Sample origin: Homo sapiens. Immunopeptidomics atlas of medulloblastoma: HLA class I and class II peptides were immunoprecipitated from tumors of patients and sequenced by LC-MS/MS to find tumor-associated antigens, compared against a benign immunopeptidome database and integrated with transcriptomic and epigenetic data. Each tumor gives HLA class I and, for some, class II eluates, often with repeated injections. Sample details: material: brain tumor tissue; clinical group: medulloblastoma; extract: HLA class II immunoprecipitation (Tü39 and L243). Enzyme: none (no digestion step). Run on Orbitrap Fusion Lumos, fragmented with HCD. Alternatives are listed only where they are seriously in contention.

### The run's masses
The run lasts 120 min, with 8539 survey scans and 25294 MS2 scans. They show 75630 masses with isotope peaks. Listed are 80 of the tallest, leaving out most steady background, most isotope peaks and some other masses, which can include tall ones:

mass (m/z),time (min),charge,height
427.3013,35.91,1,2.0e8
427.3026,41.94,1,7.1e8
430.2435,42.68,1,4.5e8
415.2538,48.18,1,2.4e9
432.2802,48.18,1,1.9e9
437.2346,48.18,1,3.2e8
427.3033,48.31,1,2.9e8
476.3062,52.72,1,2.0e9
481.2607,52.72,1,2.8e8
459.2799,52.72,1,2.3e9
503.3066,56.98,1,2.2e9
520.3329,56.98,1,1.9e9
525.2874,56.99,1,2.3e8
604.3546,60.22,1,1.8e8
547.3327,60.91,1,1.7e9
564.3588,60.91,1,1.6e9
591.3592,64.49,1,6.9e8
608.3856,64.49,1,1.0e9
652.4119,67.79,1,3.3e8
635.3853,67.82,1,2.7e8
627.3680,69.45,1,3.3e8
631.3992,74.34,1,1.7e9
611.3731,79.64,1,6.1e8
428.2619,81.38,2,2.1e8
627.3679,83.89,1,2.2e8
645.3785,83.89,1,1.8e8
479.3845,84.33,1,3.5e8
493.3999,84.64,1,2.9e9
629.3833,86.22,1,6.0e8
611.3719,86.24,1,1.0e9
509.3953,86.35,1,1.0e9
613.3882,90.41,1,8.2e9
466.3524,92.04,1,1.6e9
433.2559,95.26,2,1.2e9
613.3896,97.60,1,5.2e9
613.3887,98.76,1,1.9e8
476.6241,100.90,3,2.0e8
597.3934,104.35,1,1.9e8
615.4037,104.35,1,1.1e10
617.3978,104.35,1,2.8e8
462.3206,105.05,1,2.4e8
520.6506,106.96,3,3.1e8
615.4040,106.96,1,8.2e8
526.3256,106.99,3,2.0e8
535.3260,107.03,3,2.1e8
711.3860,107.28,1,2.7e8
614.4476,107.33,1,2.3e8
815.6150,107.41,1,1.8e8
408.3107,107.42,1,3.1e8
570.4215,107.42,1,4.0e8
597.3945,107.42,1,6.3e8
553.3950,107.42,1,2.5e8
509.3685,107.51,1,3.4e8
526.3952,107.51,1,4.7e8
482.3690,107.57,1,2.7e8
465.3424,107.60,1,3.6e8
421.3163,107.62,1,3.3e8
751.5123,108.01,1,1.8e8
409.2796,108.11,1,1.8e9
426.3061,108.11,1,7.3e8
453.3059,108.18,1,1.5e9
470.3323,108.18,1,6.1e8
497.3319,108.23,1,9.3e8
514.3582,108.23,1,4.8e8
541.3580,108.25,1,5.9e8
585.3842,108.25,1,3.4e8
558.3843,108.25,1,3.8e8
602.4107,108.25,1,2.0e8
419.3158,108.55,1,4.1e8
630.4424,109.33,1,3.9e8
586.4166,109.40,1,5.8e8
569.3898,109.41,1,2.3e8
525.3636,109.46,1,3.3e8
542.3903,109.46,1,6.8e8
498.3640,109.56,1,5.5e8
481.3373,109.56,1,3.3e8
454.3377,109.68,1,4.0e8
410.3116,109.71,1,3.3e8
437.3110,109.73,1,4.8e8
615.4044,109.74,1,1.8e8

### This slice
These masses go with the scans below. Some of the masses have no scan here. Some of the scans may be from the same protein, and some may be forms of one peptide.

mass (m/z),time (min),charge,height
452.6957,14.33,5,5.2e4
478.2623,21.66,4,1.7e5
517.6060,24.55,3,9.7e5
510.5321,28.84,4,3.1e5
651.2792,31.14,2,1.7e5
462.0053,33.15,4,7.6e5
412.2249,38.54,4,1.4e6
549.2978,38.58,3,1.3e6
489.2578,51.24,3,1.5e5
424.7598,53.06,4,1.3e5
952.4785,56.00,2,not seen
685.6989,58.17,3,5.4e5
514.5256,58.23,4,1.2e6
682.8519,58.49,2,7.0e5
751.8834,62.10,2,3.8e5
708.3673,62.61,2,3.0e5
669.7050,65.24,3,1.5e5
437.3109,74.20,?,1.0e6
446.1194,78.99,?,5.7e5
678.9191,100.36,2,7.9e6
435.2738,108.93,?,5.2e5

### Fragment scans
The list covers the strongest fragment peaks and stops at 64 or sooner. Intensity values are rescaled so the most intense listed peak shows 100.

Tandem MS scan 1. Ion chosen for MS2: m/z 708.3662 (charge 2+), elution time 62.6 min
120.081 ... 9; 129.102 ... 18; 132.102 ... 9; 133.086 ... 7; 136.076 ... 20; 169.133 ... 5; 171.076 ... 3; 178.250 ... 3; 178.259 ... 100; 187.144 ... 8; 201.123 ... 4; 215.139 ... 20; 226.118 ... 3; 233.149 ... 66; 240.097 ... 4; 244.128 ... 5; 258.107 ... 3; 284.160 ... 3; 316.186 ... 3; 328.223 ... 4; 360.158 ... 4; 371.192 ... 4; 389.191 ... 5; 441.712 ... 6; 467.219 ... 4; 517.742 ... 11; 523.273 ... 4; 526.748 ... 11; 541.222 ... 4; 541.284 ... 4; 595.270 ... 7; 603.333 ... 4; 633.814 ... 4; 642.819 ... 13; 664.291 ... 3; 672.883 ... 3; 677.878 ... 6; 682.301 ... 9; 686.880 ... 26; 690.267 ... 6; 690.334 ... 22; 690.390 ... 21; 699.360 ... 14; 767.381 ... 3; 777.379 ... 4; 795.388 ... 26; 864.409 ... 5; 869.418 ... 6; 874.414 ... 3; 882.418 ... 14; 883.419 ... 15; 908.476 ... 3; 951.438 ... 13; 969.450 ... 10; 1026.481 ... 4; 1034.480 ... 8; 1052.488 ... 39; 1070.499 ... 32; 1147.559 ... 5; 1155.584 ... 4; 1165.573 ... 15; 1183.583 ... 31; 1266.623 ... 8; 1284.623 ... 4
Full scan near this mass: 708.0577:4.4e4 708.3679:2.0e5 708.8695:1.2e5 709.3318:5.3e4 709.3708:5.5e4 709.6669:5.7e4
Best hit: KDSTYSLSSTLTL
Conf.: 0.99
Other possibilities: none in contention
Marked peaks: 132.102 is y1; 136.076 is imm Y; 201.123 is int(SL); 215.139 is y2-H2O; 226.118 is b2-H2O; 233.149 is y2; 244.128 is b2; 316.186 is int(TLT); 328.223 is y3-H2O; 389.191 is b7-H2O²⁺; 441.712 is b8²⁺; 526.748 is b10-H2O²⁺; 595.270 is b5; 603.333 is y6-H2O; 633.814 is b12-H2O²⁺; 642.819 is b12²⁺; 664.291 is b6-H2O; 682.301 is b6; 699.360 is prec-H2O²⁺; 777.379 is b7-H2O; 795.388 is b7; 864.409 is b8-H2O; 882.418 is b8; 883.419 is b8+i; 951.438 is b9-H2O; 969.450 is b9; 1052.488 is b10-H2O; 1070.499 is b10; 1155.584 is a11; 1165.573 is b11-H2O; 1183.583 is b11; 1266.623 is b12-H2O; 1284.623 is b12

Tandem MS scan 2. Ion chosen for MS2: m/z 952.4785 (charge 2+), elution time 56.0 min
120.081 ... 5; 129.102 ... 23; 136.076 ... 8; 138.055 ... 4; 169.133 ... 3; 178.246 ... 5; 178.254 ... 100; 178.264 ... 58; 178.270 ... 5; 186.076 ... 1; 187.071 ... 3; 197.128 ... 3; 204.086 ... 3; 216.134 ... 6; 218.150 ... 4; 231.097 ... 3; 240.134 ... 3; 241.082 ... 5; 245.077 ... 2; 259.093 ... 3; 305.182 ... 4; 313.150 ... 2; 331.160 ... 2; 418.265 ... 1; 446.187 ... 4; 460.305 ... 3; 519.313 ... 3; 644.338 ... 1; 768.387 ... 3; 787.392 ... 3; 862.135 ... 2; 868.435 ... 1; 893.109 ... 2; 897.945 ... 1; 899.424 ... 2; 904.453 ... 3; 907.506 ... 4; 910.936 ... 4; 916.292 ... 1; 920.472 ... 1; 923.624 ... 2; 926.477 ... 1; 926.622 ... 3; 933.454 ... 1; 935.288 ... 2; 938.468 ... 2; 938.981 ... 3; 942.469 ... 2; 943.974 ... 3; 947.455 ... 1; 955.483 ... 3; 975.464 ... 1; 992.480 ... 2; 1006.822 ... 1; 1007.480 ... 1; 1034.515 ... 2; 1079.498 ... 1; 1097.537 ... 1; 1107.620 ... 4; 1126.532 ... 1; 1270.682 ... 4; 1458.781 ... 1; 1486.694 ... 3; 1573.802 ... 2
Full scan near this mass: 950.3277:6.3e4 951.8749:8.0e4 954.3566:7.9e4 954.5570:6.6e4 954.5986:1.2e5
Best hit: DSKDSTYSLSSTLTLSKA
Conf.: 0.99
Other possibilities: none in contention
Marked peaks: 136.076 is imm Y; 218.150 is y2; 305.182 is y3; 313.150 is b3-H2O; 331.160 is b3; 418.265 is y4; 446.187 is b4; 519.313 is y5; 787.392 is y15²⁺; 907.506 is y9; 943.974 is prec-NH3²⁺; 1107.620 is y11; 1270.682 is y12; 1458.781 is y14; 1486.694 is b14; 1573.802 is y15

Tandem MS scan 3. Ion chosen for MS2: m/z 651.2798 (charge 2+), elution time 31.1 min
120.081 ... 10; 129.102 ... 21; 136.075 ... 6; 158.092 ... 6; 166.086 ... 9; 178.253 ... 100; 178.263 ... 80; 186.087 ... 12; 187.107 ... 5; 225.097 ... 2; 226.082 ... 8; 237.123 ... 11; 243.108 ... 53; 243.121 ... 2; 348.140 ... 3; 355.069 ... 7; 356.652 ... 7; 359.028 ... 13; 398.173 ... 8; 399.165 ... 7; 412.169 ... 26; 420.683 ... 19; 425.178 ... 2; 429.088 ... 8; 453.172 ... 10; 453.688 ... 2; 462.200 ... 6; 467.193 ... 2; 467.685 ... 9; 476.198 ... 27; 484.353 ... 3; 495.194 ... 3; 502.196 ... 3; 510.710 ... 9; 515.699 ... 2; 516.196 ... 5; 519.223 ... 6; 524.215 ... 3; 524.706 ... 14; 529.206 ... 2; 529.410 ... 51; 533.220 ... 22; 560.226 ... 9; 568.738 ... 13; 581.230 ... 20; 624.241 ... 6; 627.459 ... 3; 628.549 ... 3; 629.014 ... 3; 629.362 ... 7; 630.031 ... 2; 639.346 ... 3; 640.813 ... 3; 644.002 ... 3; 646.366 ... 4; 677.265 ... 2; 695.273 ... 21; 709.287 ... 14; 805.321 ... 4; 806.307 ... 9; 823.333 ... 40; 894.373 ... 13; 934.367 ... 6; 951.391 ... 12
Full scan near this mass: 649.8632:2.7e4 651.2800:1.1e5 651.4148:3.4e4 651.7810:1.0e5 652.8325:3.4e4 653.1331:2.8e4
Best hit: none found

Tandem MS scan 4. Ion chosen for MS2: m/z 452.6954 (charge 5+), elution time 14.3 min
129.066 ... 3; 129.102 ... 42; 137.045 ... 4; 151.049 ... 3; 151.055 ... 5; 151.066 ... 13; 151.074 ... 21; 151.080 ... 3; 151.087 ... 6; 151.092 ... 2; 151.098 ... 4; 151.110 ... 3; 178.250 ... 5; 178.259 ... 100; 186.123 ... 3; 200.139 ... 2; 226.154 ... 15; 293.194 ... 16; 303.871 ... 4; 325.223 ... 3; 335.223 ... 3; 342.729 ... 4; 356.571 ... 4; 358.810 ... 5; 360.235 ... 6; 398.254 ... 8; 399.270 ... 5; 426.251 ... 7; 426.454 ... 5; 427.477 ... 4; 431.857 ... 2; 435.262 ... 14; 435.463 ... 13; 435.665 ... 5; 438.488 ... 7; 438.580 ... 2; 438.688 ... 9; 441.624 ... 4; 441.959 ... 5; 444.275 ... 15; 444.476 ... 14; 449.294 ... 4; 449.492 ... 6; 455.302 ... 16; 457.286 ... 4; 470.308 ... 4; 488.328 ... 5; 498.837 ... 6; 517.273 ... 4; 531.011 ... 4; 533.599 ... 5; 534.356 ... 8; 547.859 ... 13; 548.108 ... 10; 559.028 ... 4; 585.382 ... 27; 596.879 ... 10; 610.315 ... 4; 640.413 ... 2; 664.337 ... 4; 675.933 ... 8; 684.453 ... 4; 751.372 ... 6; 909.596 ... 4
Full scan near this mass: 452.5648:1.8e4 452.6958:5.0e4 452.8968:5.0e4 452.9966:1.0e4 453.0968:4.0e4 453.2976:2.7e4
Best hit: AGGKKVKKAAKPSVPKVPKGRK
Conf.: 0.90
Other possibilities: none in contention
Marked peaks: 129.066 is b2; 129.102 is y1-H2O; 293.194 is y5²⁺; 303.871 is y8³⁺; 325.223 is int(VPK); 335.223 is b7²⁺; 342.729 is y6²⁺; 356.571 is b11³⁺; 360.235 is y3; 398.254 is y11³⁺; 399.270 is b8²⁺; 438.488 is y21⁵⁺; 438.688 is y21⁵⁺+i; 449.294 is prec-NH3⁵⁺; 449.492 is prec-NH3⁵⁺+i; 455.302 is y8²⁺; 470.308 is b10²⁺; 488.328 is y4; 531.011 is y15³⁺; 534.356 is b11²⁺; 559.028 is b17³⁺; 585.382 is y5; 596.879 is y11²⁺; 675.933 is b14²⁺; 684.453 is y6; 909.596 is y8

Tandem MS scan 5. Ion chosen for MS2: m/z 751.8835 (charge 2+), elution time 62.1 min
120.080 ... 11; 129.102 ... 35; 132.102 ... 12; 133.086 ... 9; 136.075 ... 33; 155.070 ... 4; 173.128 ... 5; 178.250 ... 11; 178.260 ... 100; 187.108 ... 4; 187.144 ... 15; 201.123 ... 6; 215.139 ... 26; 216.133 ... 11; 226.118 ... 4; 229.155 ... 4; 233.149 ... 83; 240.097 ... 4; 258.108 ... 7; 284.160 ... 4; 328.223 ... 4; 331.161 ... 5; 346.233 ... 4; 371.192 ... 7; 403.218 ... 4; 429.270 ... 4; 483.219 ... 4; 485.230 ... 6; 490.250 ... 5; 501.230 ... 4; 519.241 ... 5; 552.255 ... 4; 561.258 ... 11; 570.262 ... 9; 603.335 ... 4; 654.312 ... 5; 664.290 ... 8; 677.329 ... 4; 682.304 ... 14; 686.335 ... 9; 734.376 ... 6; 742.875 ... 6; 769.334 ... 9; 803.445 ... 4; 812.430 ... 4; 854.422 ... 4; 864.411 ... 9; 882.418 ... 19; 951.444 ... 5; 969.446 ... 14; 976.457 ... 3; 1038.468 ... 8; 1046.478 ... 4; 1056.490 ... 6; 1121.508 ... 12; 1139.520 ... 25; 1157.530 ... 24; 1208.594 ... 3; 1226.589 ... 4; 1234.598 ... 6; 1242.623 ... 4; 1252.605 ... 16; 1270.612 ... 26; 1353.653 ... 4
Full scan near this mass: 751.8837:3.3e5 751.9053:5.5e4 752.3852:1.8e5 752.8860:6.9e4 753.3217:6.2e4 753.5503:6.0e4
Relative to scan 1, the neutral mass is about 87.03 Da heavier. Recurring here: scan 1's y1 and y2. Shifted by that mass: that scan's b2 to 331.161 (b3 here), b5 to 682.304 (b6 here), b6 to 769.334 (b7 here), b7 to 882.418 (b8 here), b8 to 969.446 (b9 here).
Best hit: SKDSTYSLSSTLTL
Conf.: 0.99
Other possibilities: none in contention
Marked peaks: 132.102 is y1; 136.075 is imm Y; 173.128 is int(SL-CO); 201.123 is int(SL); 215.139 is y2-H2O; 216.133 is b2; 233.149 is y2; 328.223 is y3-H2O; 331.161 is b3; 346.233 is y3; 403.218 is int(STLT); 429.270 is y4-H2O; 485.230 is b9²⁺; 501.230 is b5-H2O; 519.241 is b5; 570.262 is b11-H2O²⁺; 603.335 is y6-H2O; 654.312 is a6; 664.290 is b6-H2O; 677.329 is b13-H2O²⁺; 682.304 is b6; 686.335 is b13²⁺; 742.875 is prec-H2O²⁺; 769.334 is b7; 803.445 is y8-H2O; 854.422 is a8; 864.411 is b8-H2O; 882.418 is b8; 951.444 is b9-H2O; 969.446 is b9; 1038.468 is b10-H2O; 1056.490 is b10; 1139.520 is b11-H2O; 1157.530 is b11; 1242.623 is a12; 1252.605 is b12-H2O; 1270.612 is b12; 1353.653 is b13-H2O

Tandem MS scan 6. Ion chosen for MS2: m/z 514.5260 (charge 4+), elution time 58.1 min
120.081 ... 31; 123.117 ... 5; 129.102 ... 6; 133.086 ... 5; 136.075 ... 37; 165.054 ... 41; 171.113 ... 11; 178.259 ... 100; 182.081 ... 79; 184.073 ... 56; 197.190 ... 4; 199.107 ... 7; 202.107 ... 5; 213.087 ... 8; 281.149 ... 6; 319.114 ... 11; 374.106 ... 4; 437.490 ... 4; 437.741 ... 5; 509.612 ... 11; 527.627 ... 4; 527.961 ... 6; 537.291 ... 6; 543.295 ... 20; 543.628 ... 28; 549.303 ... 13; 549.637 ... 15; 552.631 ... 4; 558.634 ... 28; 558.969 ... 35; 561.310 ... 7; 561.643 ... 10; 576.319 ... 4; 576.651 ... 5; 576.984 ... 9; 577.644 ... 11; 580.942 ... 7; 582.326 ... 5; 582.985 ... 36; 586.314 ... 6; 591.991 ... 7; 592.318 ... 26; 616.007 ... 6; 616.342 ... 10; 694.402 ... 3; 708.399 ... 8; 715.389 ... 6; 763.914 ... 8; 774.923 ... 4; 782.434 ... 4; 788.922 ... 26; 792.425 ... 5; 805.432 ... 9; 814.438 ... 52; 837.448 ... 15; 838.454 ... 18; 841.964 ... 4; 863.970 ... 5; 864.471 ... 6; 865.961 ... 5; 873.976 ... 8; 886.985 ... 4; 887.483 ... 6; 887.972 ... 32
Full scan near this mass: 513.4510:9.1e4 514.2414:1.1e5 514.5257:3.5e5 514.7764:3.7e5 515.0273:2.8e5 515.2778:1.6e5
Best hit: TPGAGRFVPRKTFPDFVY
Conf.: 0.90
Other possibilities: none in contention
Marked peaks: 120.081 is imm F; 136.075 is imm Y; 171.113 is a2; 182.081 is y1; 199.107 is b2; 281.149 is y2; 543.295 is b15³⁺; 543.628 is b15³⁺+i; 576.984 is y14³⁺; 592.318 is b16³⁺; 708.399 is b13²⁺; 805.432 is b15-H2O²⁺; 814.438 is b15²⁺; 887.972 is b16²⁺

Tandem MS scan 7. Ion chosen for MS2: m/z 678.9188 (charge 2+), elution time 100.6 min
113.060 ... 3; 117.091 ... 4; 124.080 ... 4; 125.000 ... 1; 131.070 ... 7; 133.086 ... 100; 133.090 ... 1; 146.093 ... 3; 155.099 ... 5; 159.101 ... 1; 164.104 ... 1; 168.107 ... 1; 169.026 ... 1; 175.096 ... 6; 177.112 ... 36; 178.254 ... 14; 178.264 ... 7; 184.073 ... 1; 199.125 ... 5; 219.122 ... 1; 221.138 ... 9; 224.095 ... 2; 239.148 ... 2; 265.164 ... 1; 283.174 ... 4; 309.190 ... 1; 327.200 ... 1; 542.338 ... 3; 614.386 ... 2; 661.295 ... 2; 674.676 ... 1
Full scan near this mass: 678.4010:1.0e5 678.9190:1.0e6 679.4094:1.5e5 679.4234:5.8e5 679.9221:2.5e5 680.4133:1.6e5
Best hit: unknown

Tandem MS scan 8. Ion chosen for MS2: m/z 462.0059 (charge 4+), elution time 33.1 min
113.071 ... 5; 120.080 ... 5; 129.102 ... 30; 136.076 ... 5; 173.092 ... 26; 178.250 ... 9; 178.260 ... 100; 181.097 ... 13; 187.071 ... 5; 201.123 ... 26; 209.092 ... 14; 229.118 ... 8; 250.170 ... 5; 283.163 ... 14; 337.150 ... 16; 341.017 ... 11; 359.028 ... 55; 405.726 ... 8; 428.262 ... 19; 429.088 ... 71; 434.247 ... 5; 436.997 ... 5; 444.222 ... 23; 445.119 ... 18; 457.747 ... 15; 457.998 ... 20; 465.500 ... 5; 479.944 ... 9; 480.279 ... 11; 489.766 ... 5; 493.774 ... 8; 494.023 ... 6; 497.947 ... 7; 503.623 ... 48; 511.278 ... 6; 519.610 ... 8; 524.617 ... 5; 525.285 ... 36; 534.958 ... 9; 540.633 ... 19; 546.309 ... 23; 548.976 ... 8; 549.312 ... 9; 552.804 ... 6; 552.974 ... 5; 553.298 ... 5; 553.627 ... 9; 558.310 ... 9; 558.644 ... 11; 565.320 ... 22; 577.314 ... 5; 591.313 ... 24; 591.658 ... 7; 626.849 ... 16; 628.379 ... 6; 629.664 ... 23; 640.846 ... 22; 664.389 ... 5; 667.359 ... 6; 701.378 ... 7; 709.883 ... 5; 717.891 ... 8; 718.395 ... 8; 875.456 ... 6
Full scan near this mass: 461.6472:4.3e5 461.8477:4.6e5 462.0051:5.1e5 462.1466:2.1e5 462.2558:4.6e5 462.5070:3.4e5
Best hit: (-17.03)-QPQARYQRVAVHRVPG
Conf.: 0.99
Other possibilities: none in contention
Marked peaks: 136.076 is imm Y; 173.092 is y2; 181.097 is a2; 209.092 is b2; 283.163 is y5²⁺; 337.150 is b3; 428.262 is y4; 434.247 is y15⁴⁺; 457.747 is prec-NH3⁴⁺; 457.998 is prec-NH3⁴⁺+i; 479.944 is y12³⁺; 480.279 is y12³⁺+i; 503.623 is y13³⁺; 525.285 is b13³⁺; 546.309 is y14³⁺; 558.310 is b14³⁺; 558.644 is b14³⁺+i; 565.320 is y5; 591.313 is b10²⁺; 640.846 is b11²⁺; 664.389 is y6; 718.395 is y7-NH3

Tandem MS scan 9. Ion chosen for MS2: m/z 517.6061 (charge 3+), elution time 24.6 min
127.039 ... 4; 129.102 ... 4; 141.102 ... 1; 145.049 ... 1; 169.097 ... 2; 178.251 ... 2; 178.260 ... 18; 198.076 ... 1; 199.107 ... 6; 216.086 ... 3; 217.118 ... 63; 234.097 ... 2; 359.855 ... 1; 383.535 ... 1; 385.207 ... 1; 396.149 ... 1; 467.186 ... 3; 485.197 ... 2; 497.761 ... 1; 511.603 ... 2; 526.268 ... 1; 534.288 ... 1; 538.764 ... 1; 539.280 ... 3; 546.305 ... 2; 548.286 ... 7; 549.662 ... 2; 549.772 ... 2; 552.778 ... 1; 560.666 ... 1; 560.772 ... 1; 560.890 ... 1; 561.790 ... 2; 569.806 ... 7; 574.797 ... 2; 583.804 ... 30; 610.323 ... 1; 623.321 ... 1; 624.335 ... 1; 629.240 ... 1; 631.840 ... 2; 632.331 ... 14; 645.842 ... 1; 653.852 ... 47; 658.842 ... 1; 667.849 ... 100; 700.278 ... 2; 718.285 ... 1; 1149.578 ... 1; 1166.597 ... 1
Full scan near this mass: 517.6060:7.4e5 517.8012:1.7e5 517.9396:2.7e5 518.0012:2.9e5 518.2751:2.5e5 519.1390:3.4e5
Best hit: GGERRGAPAAATAPAPT
Conf.: 0.90
Other possibilities: none in contention
Marked peaks: 141.102 is int(AP-CO); 169.097 is int(AP); 199.107 is y2-H2O; 217.118 is y2; 385.207 is y4; 497.761 is b11²⁺; 511.603 is prec-H2O³⁺; 539.280 is y6-H2O; 548.286 is b12²⁺; 574.797 is b13-H2O²⁺; 583.804 is b13²⁺; 610.323 is y7-H2O; 623.321 is b14-H2O²⁺; 632.331 is b14²⁺; 658.842 is b15-H2O²⁺; 667.849 is b15²⁺; 1149.578 is b13-NH3; 1166.597 is b13

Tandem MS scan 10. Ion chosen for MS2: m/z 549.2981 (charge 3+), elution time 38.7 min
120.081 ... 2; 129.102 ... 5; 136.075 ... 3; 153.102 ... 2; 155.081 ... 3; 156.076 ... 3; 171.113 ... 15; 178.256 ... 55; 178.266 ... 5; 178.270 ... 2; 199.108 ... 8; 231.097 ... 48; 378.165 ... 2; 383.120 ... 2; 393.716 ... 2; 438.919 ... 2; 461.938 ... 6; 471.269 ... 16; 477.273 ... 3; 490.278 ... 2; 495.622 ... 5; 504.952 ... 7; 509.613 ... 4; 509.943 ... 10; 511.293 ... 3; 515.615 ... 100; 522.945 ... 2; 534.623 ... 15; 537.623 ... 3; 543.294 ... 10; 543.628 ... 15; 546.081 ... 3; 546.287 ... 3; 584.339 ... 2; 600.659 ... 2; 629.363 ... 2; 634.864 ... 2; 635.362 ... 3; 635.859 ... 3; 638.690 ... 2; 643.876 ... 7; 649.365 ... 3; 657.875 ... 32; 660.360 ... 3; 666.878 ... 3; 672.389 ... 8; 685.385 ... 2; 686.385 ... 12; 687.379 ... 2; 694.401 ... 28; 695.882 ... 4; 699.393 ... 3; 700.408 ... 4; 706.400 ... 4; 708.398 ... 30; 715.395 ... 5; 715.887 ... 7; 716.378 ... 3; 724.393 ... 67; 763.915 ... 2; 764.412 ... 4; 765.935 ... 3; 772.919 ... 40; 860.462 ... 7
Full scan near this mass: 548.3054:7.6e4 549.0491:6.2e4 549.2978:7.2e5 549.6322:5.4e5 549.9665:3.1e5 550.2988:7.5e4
Best hit: TPGAGRFVPRKTFPD
Conf.: 0.99
Other possibilities: none in contention
Marked peaks: 120.081 is imm F; 155.081 is int(PG); 171.113 is a2; 199.108 is b2; 231.097 is y2; 378.165 is y3; 393.716 is b8²⁺; 511.293 is b10-H2O²⁺; 515.615 is y14³⁺; 543.294 is prec-H2O³⁺; 543.628 is prec-NH3³⁺; 584.339 is b11²⁺; 634.864 is b12²⁺; 635.362 is b12²⁺+i; 635.859 is b12²⁺+2i; 660.360 is y11²⁺; 695.882 is y12²⁺; 699.393 is b13-H2O²⁺; 708.398 is b13²⁺; 715.887 is y13-NH3²⁺; 724.393 is y13²⁺; 763.915 is y14-H2O²⁺; 764.412 is y14-NH3²⁺; 772.919 is y14²⁺; 860.462 is y7

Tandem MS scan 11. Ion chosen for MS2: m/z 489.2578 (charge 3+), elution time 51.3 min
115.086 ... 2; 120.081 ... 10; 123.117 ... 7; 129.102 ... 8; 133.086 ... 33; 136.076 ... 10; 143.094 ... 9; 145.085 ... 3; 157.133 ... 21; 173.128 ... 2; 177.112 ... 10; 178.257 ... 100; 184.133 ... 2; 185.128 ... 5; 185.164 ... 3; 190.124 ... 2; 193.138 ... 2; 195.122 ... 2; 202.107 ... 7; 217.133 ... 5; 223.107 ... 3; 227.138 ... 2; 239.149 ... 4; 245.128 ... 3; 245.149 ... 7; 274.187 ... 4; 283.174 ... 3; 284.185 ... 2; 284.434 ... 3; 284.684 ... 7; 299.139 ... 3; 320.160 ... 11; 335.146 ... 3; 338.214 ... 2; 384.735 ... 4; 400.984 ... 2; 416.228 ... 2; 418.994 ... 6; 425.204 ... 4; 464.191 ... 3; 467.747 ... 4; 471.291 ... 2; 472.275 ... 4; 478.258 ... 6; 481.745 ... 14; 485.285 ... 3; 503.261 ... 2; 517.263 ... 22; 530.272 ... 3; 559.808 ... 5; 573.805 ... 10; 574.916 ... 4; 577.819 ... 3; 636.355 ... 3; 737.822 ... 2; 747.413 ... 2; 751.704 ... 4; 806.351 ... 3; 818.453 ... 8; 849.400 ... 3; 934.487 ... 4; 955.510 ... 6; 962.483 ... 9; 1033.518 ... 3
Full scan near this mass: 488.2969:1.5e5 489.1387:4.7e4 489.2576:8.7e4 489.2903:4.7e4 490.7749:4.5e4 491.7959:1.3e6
Best hit: AIYYHASRAIPFG
Conf.: 0.99
Other possibilities: none in contention
Marked peaks: 120.081 is imm F; 136.076 is imm Y; 157.133 is a2; 185.128 is b2; 223.107 is y2; 320.160 is y3; 464.191 is int(YYH); 478.258 is y9²⁺; 481.745 is b8²⁺; 517.263 is b9²⁺; 573.805 is b10²⁺; 747.413 is y7; 818.453 is y8; 934.487 is a8; 955.510 is y9; 962.483 is b8; 1033.518 is b9

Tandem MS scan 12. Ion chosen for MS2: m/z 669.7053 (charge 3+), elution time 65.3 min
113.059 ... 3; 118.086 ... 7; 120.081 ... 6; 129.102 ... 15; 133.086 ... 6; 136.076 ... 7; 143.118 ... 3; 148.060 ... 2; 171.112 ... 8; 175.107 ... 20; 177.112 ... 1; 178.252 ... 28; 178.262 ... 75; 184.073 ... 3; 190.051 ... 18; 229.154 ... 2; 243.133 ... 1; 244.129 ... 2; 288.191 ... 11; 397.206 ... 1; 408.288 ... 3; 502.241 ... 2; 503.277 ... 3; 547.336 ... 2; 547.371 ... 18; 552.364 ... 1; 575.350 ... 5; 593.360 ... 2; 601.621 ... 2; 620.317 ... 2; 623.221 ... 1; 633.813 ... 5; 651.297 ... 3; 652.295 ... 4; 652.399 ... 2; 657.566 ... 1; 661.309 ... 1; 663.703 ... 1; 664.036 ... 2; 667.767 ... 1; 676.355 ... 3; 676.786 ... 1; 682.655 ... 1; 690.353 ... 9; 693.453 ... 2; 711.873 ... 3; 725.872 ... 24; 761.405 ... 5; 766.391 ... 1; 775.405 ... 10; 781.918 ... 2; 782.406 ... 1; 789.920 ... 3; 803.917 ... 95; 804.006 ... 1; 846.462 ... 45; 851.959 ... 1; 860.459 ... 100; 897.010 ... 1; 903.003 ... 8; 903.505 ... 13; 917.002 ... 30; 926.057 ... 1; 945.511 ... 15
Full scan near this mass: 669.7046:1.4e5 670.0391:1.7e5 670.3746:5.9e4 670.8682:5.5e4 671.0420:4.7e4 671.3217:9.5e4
Best hit: ATTGRSSRQSSFIAVGILGV
Conf.: 0.90
Other possibilities: none in contention
Marked peaks: 118.086 is y1; 120.081 is imm F; 143.118 is int(AV-CO); 171.112 is int(AV); 175.107 is y2; 288.191 is y3; 633.813 is b12²⁺; 663.703 is prec-H2O³⁺; 664.036 is prec-H2O³⁺+i; 690.353 is b13²⁺; 725.872 is b14²⁺; 775.405 is b15²⁺; 803.917 is b16²⁺; 860.459 is b17²⁺; 917.002 is b18²⁺; 945.511 is b19²⁺

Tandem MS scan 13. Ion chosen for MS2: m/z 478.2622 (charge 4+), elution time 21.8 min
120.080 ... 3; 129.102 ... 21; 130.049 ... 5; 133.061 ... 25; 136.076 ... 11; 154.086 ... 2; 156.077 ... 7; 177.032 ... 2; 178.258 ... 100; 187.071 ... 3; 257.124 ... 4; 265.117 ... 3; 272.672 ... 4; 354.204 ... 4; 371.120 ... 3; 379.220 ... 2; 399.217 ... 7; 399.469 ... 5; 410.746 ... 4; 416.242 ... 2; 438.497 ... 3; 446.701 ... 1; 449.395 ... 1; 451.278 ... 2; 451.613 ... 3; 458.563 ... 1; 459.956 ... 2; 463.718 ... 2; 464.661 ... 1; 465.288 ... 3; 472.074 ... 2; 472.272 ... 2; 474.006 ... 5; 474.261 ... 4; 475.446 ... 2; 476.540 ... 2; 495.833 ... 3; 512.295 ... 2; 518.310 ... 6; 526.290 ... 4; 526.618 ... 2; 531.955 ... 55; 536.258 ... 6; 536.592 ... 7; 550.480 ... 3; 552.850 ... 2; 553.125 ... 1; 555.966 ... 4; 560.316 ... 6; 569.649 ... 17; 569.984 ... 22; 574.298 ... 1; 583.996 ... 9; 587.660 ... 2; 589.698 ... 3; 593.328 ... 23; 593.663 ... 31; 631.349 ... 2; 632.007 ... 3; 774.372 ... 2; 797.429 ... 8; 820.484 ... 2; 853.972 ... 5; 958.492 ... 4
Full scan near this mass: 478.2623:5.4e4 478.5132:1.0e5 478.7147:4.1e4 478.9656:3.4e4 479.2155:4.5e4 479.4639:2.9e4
Best hit: RMKKYLSKTGREDIAN
Conf.: 0.99
Other possibilities: none in contention
Marked peaks: 133.061 is y1; 136.076 is imm Y; 187.071 is y2-NH3; 272.672 is b4²⁺; 354.204 is b5²⁺; 399.217 is b3-NH3; 410.746 is b6²⁺; 416.242 is b3; 474.006 is prec-NH3⁴⁺; 474.261 is prec-NH3⁴⁺+i; 518.310 is b8²⁺; 531.955 is b13³⁺; 560.316 is b9-NH3²⁺; 569.649 is b14³⁺; 569.984 is b14³⁺+i; 593.328 is b15³⁺; 593.663 is b15³⁺+i; 774.372 is y7; 797.429 is b13²⁺; 820.484 is b6; 853.972 is b14²⁺

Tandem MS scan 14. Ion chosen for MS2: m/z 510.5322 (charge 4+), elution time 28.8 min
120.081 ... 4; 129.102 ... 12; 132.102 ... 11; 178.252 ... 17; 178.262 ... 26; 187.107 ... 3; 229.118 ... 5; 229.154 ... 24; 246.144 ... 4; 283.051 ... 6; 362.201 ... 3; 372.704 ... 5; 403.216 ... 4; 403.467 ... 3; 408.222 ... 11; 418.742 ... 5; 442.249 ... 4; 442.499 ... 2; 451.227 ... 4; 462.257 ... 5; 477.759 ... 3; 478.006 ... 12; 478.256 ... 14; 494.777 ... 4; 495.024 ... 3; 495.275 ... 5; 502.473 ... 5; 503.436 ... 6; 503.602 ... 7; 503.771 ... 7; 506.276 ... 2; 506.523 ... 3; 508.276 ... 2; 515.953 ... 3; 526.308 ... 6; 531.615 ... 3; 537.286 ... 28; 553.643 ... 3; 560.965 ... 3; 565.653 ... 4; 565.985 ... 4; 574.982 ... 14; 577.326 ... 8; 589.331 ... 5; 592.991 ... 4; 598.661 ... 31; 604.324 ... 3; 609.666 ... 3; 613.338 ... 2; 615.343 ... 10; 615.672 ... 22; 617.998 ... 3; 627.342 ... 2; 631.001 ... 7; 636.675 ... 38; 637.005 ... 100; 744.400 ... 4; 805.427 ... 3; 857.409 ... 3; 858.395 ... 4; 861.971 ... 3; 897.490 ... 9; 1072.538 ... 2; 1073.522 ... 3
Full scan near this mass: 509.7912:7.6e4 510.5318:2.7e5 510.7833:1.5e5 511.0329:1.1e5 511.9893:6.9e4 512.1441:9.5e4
Relative to scan 13, the neutral mass is about 129.08 Da heavier. Shifted by that mass, divided by the ion's charge: scan 13's b5²⁺ to 418.742 (b6²⁺ here), b13²⁺ to 861.971 (b14²⁺ here), b13³⁺ to 574.982 (b14³⁺ here).
Best hit: RM(+15.99)KKYLSKTGREDIANL
Conf.: 0.99
Other possibilities: none in contention
Marked peaks: 132.102 is y1; 229.118 is y2-NH3; 246.144 is y2; 362.201 is b5²⁺; 418.742 is b6²⁺; 462.257 is b7²⁺; 506.276 is prec-NH3⁴⁺; 506.523 is prec-NH3⁴⁺+i; 526.308 is b8²⁺; 537.286 is b13³⁺; 574.982 is b14³⁺; 598.661 is b15³⁺; 636.675 is b16³⁺; 805.427 is b13²⁺; 861.971 is b14²⁺; 897.490 is b15²⁺

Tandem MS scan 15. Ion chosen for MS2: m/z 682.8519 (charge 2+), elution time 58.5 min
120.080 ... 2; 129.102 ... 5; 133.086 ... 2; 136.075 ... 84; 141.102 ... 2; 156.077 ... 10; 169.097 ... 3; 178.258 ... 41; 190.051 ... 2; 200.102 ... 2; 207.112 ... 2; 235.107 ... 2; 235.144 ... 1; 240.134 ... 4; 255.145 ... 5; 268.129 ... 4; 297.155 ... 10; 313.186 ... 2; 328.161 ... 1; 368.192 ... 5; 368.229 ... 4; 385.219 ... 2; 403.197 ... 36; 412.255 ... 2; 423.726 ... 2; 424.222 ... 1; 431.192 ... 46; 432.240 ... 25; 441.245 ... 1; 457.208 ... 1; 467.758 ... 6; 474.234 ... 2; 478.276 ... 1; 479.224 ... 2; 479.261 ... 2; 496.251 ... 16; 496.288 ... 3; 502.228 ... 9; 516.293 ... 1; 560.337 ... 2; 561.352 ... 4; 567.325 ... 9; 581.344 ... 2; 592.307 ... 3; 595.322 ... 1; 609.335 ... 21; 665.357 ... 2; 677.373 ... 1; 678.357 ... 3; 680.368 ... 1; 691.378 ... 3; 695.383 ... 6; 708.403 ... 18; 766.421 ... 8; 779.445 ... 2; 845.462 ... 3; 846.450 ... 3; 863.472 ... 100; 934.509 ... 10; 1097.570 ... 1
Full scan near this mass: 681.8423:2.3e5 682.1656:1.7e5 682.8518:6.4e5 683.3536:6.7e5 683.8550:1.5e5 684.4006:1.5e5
Best hit: (-17.03)-QGVYAPAQAQIVH
Conf.: 0.99
Other possibilities: none in contention
Marked peaks: 136.075 is imm Y; 141.102 is int(AP-CO); 156.077 is y1; 169.097 is int(AP); 200.102 is int(AQ); 207.112 is int(YA-CO); 235.107 is int(YA); 240.134 is a3; 255.145 is y2; 268.129 is b3; 297.155 is int(PAQ); 313.186 is int(AQI); 328.161 is int(QAQ); 368.192 is int(APAQ); 368.229 is y3; 403.197 is a4; 412.255 is int(AQIV); 423.726 is y8-NH3²⁺; 431.192 is b4; 432.240 is y8²⁺; 441.245 is int(QAQI); 467.758 is y9²⁺; 474.234 is a5; 478.276 is y4-H2O; 479.261 is y4-NH3; 496.251 is int(PAQAQ); 496.288 is y4; 502.228 is b5; 567.325 is y5; 609.335 is int(PAQAQI); 678.357 is y6-NH3; 695.383 is y6; 766.421 is y7; 846.450 is y8-NH3; 863.472 is y8; 934.509 is y9; 1097.570 is y10

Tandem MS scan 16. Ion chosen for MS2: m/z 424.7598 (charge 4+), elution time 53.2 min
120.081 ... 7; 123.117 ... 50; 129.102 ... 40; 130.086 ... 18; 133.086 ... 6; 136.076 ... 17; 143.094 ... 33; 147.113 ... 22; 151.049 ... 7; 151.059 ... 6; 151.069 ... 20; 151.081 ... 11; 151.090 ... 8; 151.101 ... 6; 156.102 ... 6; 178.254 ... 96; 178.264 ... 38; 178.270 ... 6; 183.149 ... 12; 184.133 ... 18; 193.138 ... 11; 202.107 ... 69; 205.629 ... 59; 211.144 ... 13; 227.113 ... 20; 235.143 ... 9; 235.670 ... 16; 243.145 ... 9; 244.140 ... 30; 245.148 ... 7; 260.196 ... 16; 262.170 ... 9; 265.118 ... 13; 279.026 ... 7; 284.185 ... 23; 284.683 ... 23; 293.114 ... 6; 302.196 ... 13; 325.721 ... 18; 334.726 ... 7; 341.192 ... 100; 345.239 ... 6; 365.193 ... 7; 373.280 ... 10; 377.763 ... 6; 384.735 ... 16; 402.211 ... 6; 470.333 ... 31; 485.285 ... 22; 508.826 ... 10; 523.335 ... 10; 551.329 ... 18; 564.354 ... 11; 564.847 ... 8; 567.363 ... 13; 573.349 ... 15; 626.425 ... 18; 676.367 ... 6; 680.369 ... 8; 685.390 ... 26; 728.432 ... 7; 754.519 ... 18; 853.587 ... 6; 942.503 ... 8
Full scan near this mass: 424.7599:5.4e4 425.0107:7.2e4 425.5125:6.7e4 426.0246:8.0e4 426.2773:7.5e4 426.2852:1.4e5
Best hit: SRPPLEYVKGVPLIK
Conf.: 0.99
Other possibilities: none in contention
Marked peaks: 129.102 is y1-H2O; 130.086 is y1-NH3; 136.076 is imm Y; 147.113 is y1; 227.113 is b2-NH3; 235.670 is y4²⁺; 244.140 is b2; 260.196 is y2; 341.192 is b3; 373.280 is y3; 377.763 is y7²⁺; 470.333 is y4; 508.826 is y9²⁺; 523.335 is a5; 551.329 is b5; 573.349 is y10²⁺; 626.425 is y6; 680.369 is b6; 754.519 is y7; 853.587 is y8; 942.503 is b8

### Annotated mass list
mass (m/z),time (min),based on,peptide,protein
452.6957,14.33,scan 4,AGGKKVKKAAKPSVPKVPKGRK,H1-10
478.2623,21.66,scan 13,RMKKYLSKTGREDIAN,ACO2
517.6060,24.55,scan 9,GGERRGAPAAATAPAPT,H1-10
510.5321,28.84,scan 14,RM(+15.99)KKYLSKTGREDIANL,ACO2
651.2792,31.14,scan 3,no label,-
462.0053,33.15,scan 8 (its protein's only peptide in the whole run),(-17.03)-QPQARYQRVAVHRVPG,SEMA4B (rests on one peptide)
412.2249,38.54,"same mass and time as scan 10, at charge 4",TPGAGRFVPRKTFPD,DPYSL4
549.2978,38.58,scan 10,TPGAGRFVPRKTFPD,DPYSL4
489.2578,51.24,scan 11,AIYYHASRAIPFG,TM9SF3
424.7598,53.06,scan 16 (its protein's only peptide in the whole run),SRPPLEYVKGVPLIK,SULT1A1 (or a close relative) (rests on one peptide)
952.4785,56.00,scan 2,DSKDSTYSLSSTLTLSKA,IGKC (or a close relative)
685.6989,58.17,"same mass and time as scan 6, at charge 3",TPGAGRFVPRKTFPDFVY,DPYSL4
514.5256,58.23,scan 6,TPGAGRFVPRKTFPDFVY,DPYSL4
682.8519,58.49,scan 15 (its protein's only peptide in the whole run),(-17.03)-QGVYAPAQAQIVH,MDGA1 (rests on one peptide)
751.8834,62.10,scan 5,SKDSTYSLSSTLTL,IGKC (or a close relative)
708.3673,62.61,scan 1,KDSTYSLSSTLTL,IGKC (or a close relative)
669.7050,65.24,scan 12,ATTGRSSRQSSFIAVGILGV,CD163
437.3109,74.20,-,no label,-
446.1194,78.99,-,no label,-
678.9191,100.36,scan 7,no label,-
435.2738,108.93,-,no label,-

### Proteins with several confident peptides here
- Scans 1, 2 and 5: 3 peptides of Immunoglobulin kappa constant (IGKC, P01834). These scans cover residues 60-77 of its 107 residues. Each could also come from a close relative.
- Scans 4 and 9: 2 peptides of Histone H1.10 (H1-10, Q92522). These scans cover residues 124-140 and 192-213 of its 213 residues.
- Scans 6 and 10: 2 peptides of Dihydropyrimidinase-related protein 4 (DPYSL4, O14531). These scans cover residues 462-479 of its 572 residues.
- Scans 13 and 14: 2 peptides of Aconitate hydratase, mitochondrial (ACO2, Q99798). These scans cover residues 302-318 of its 780 residues.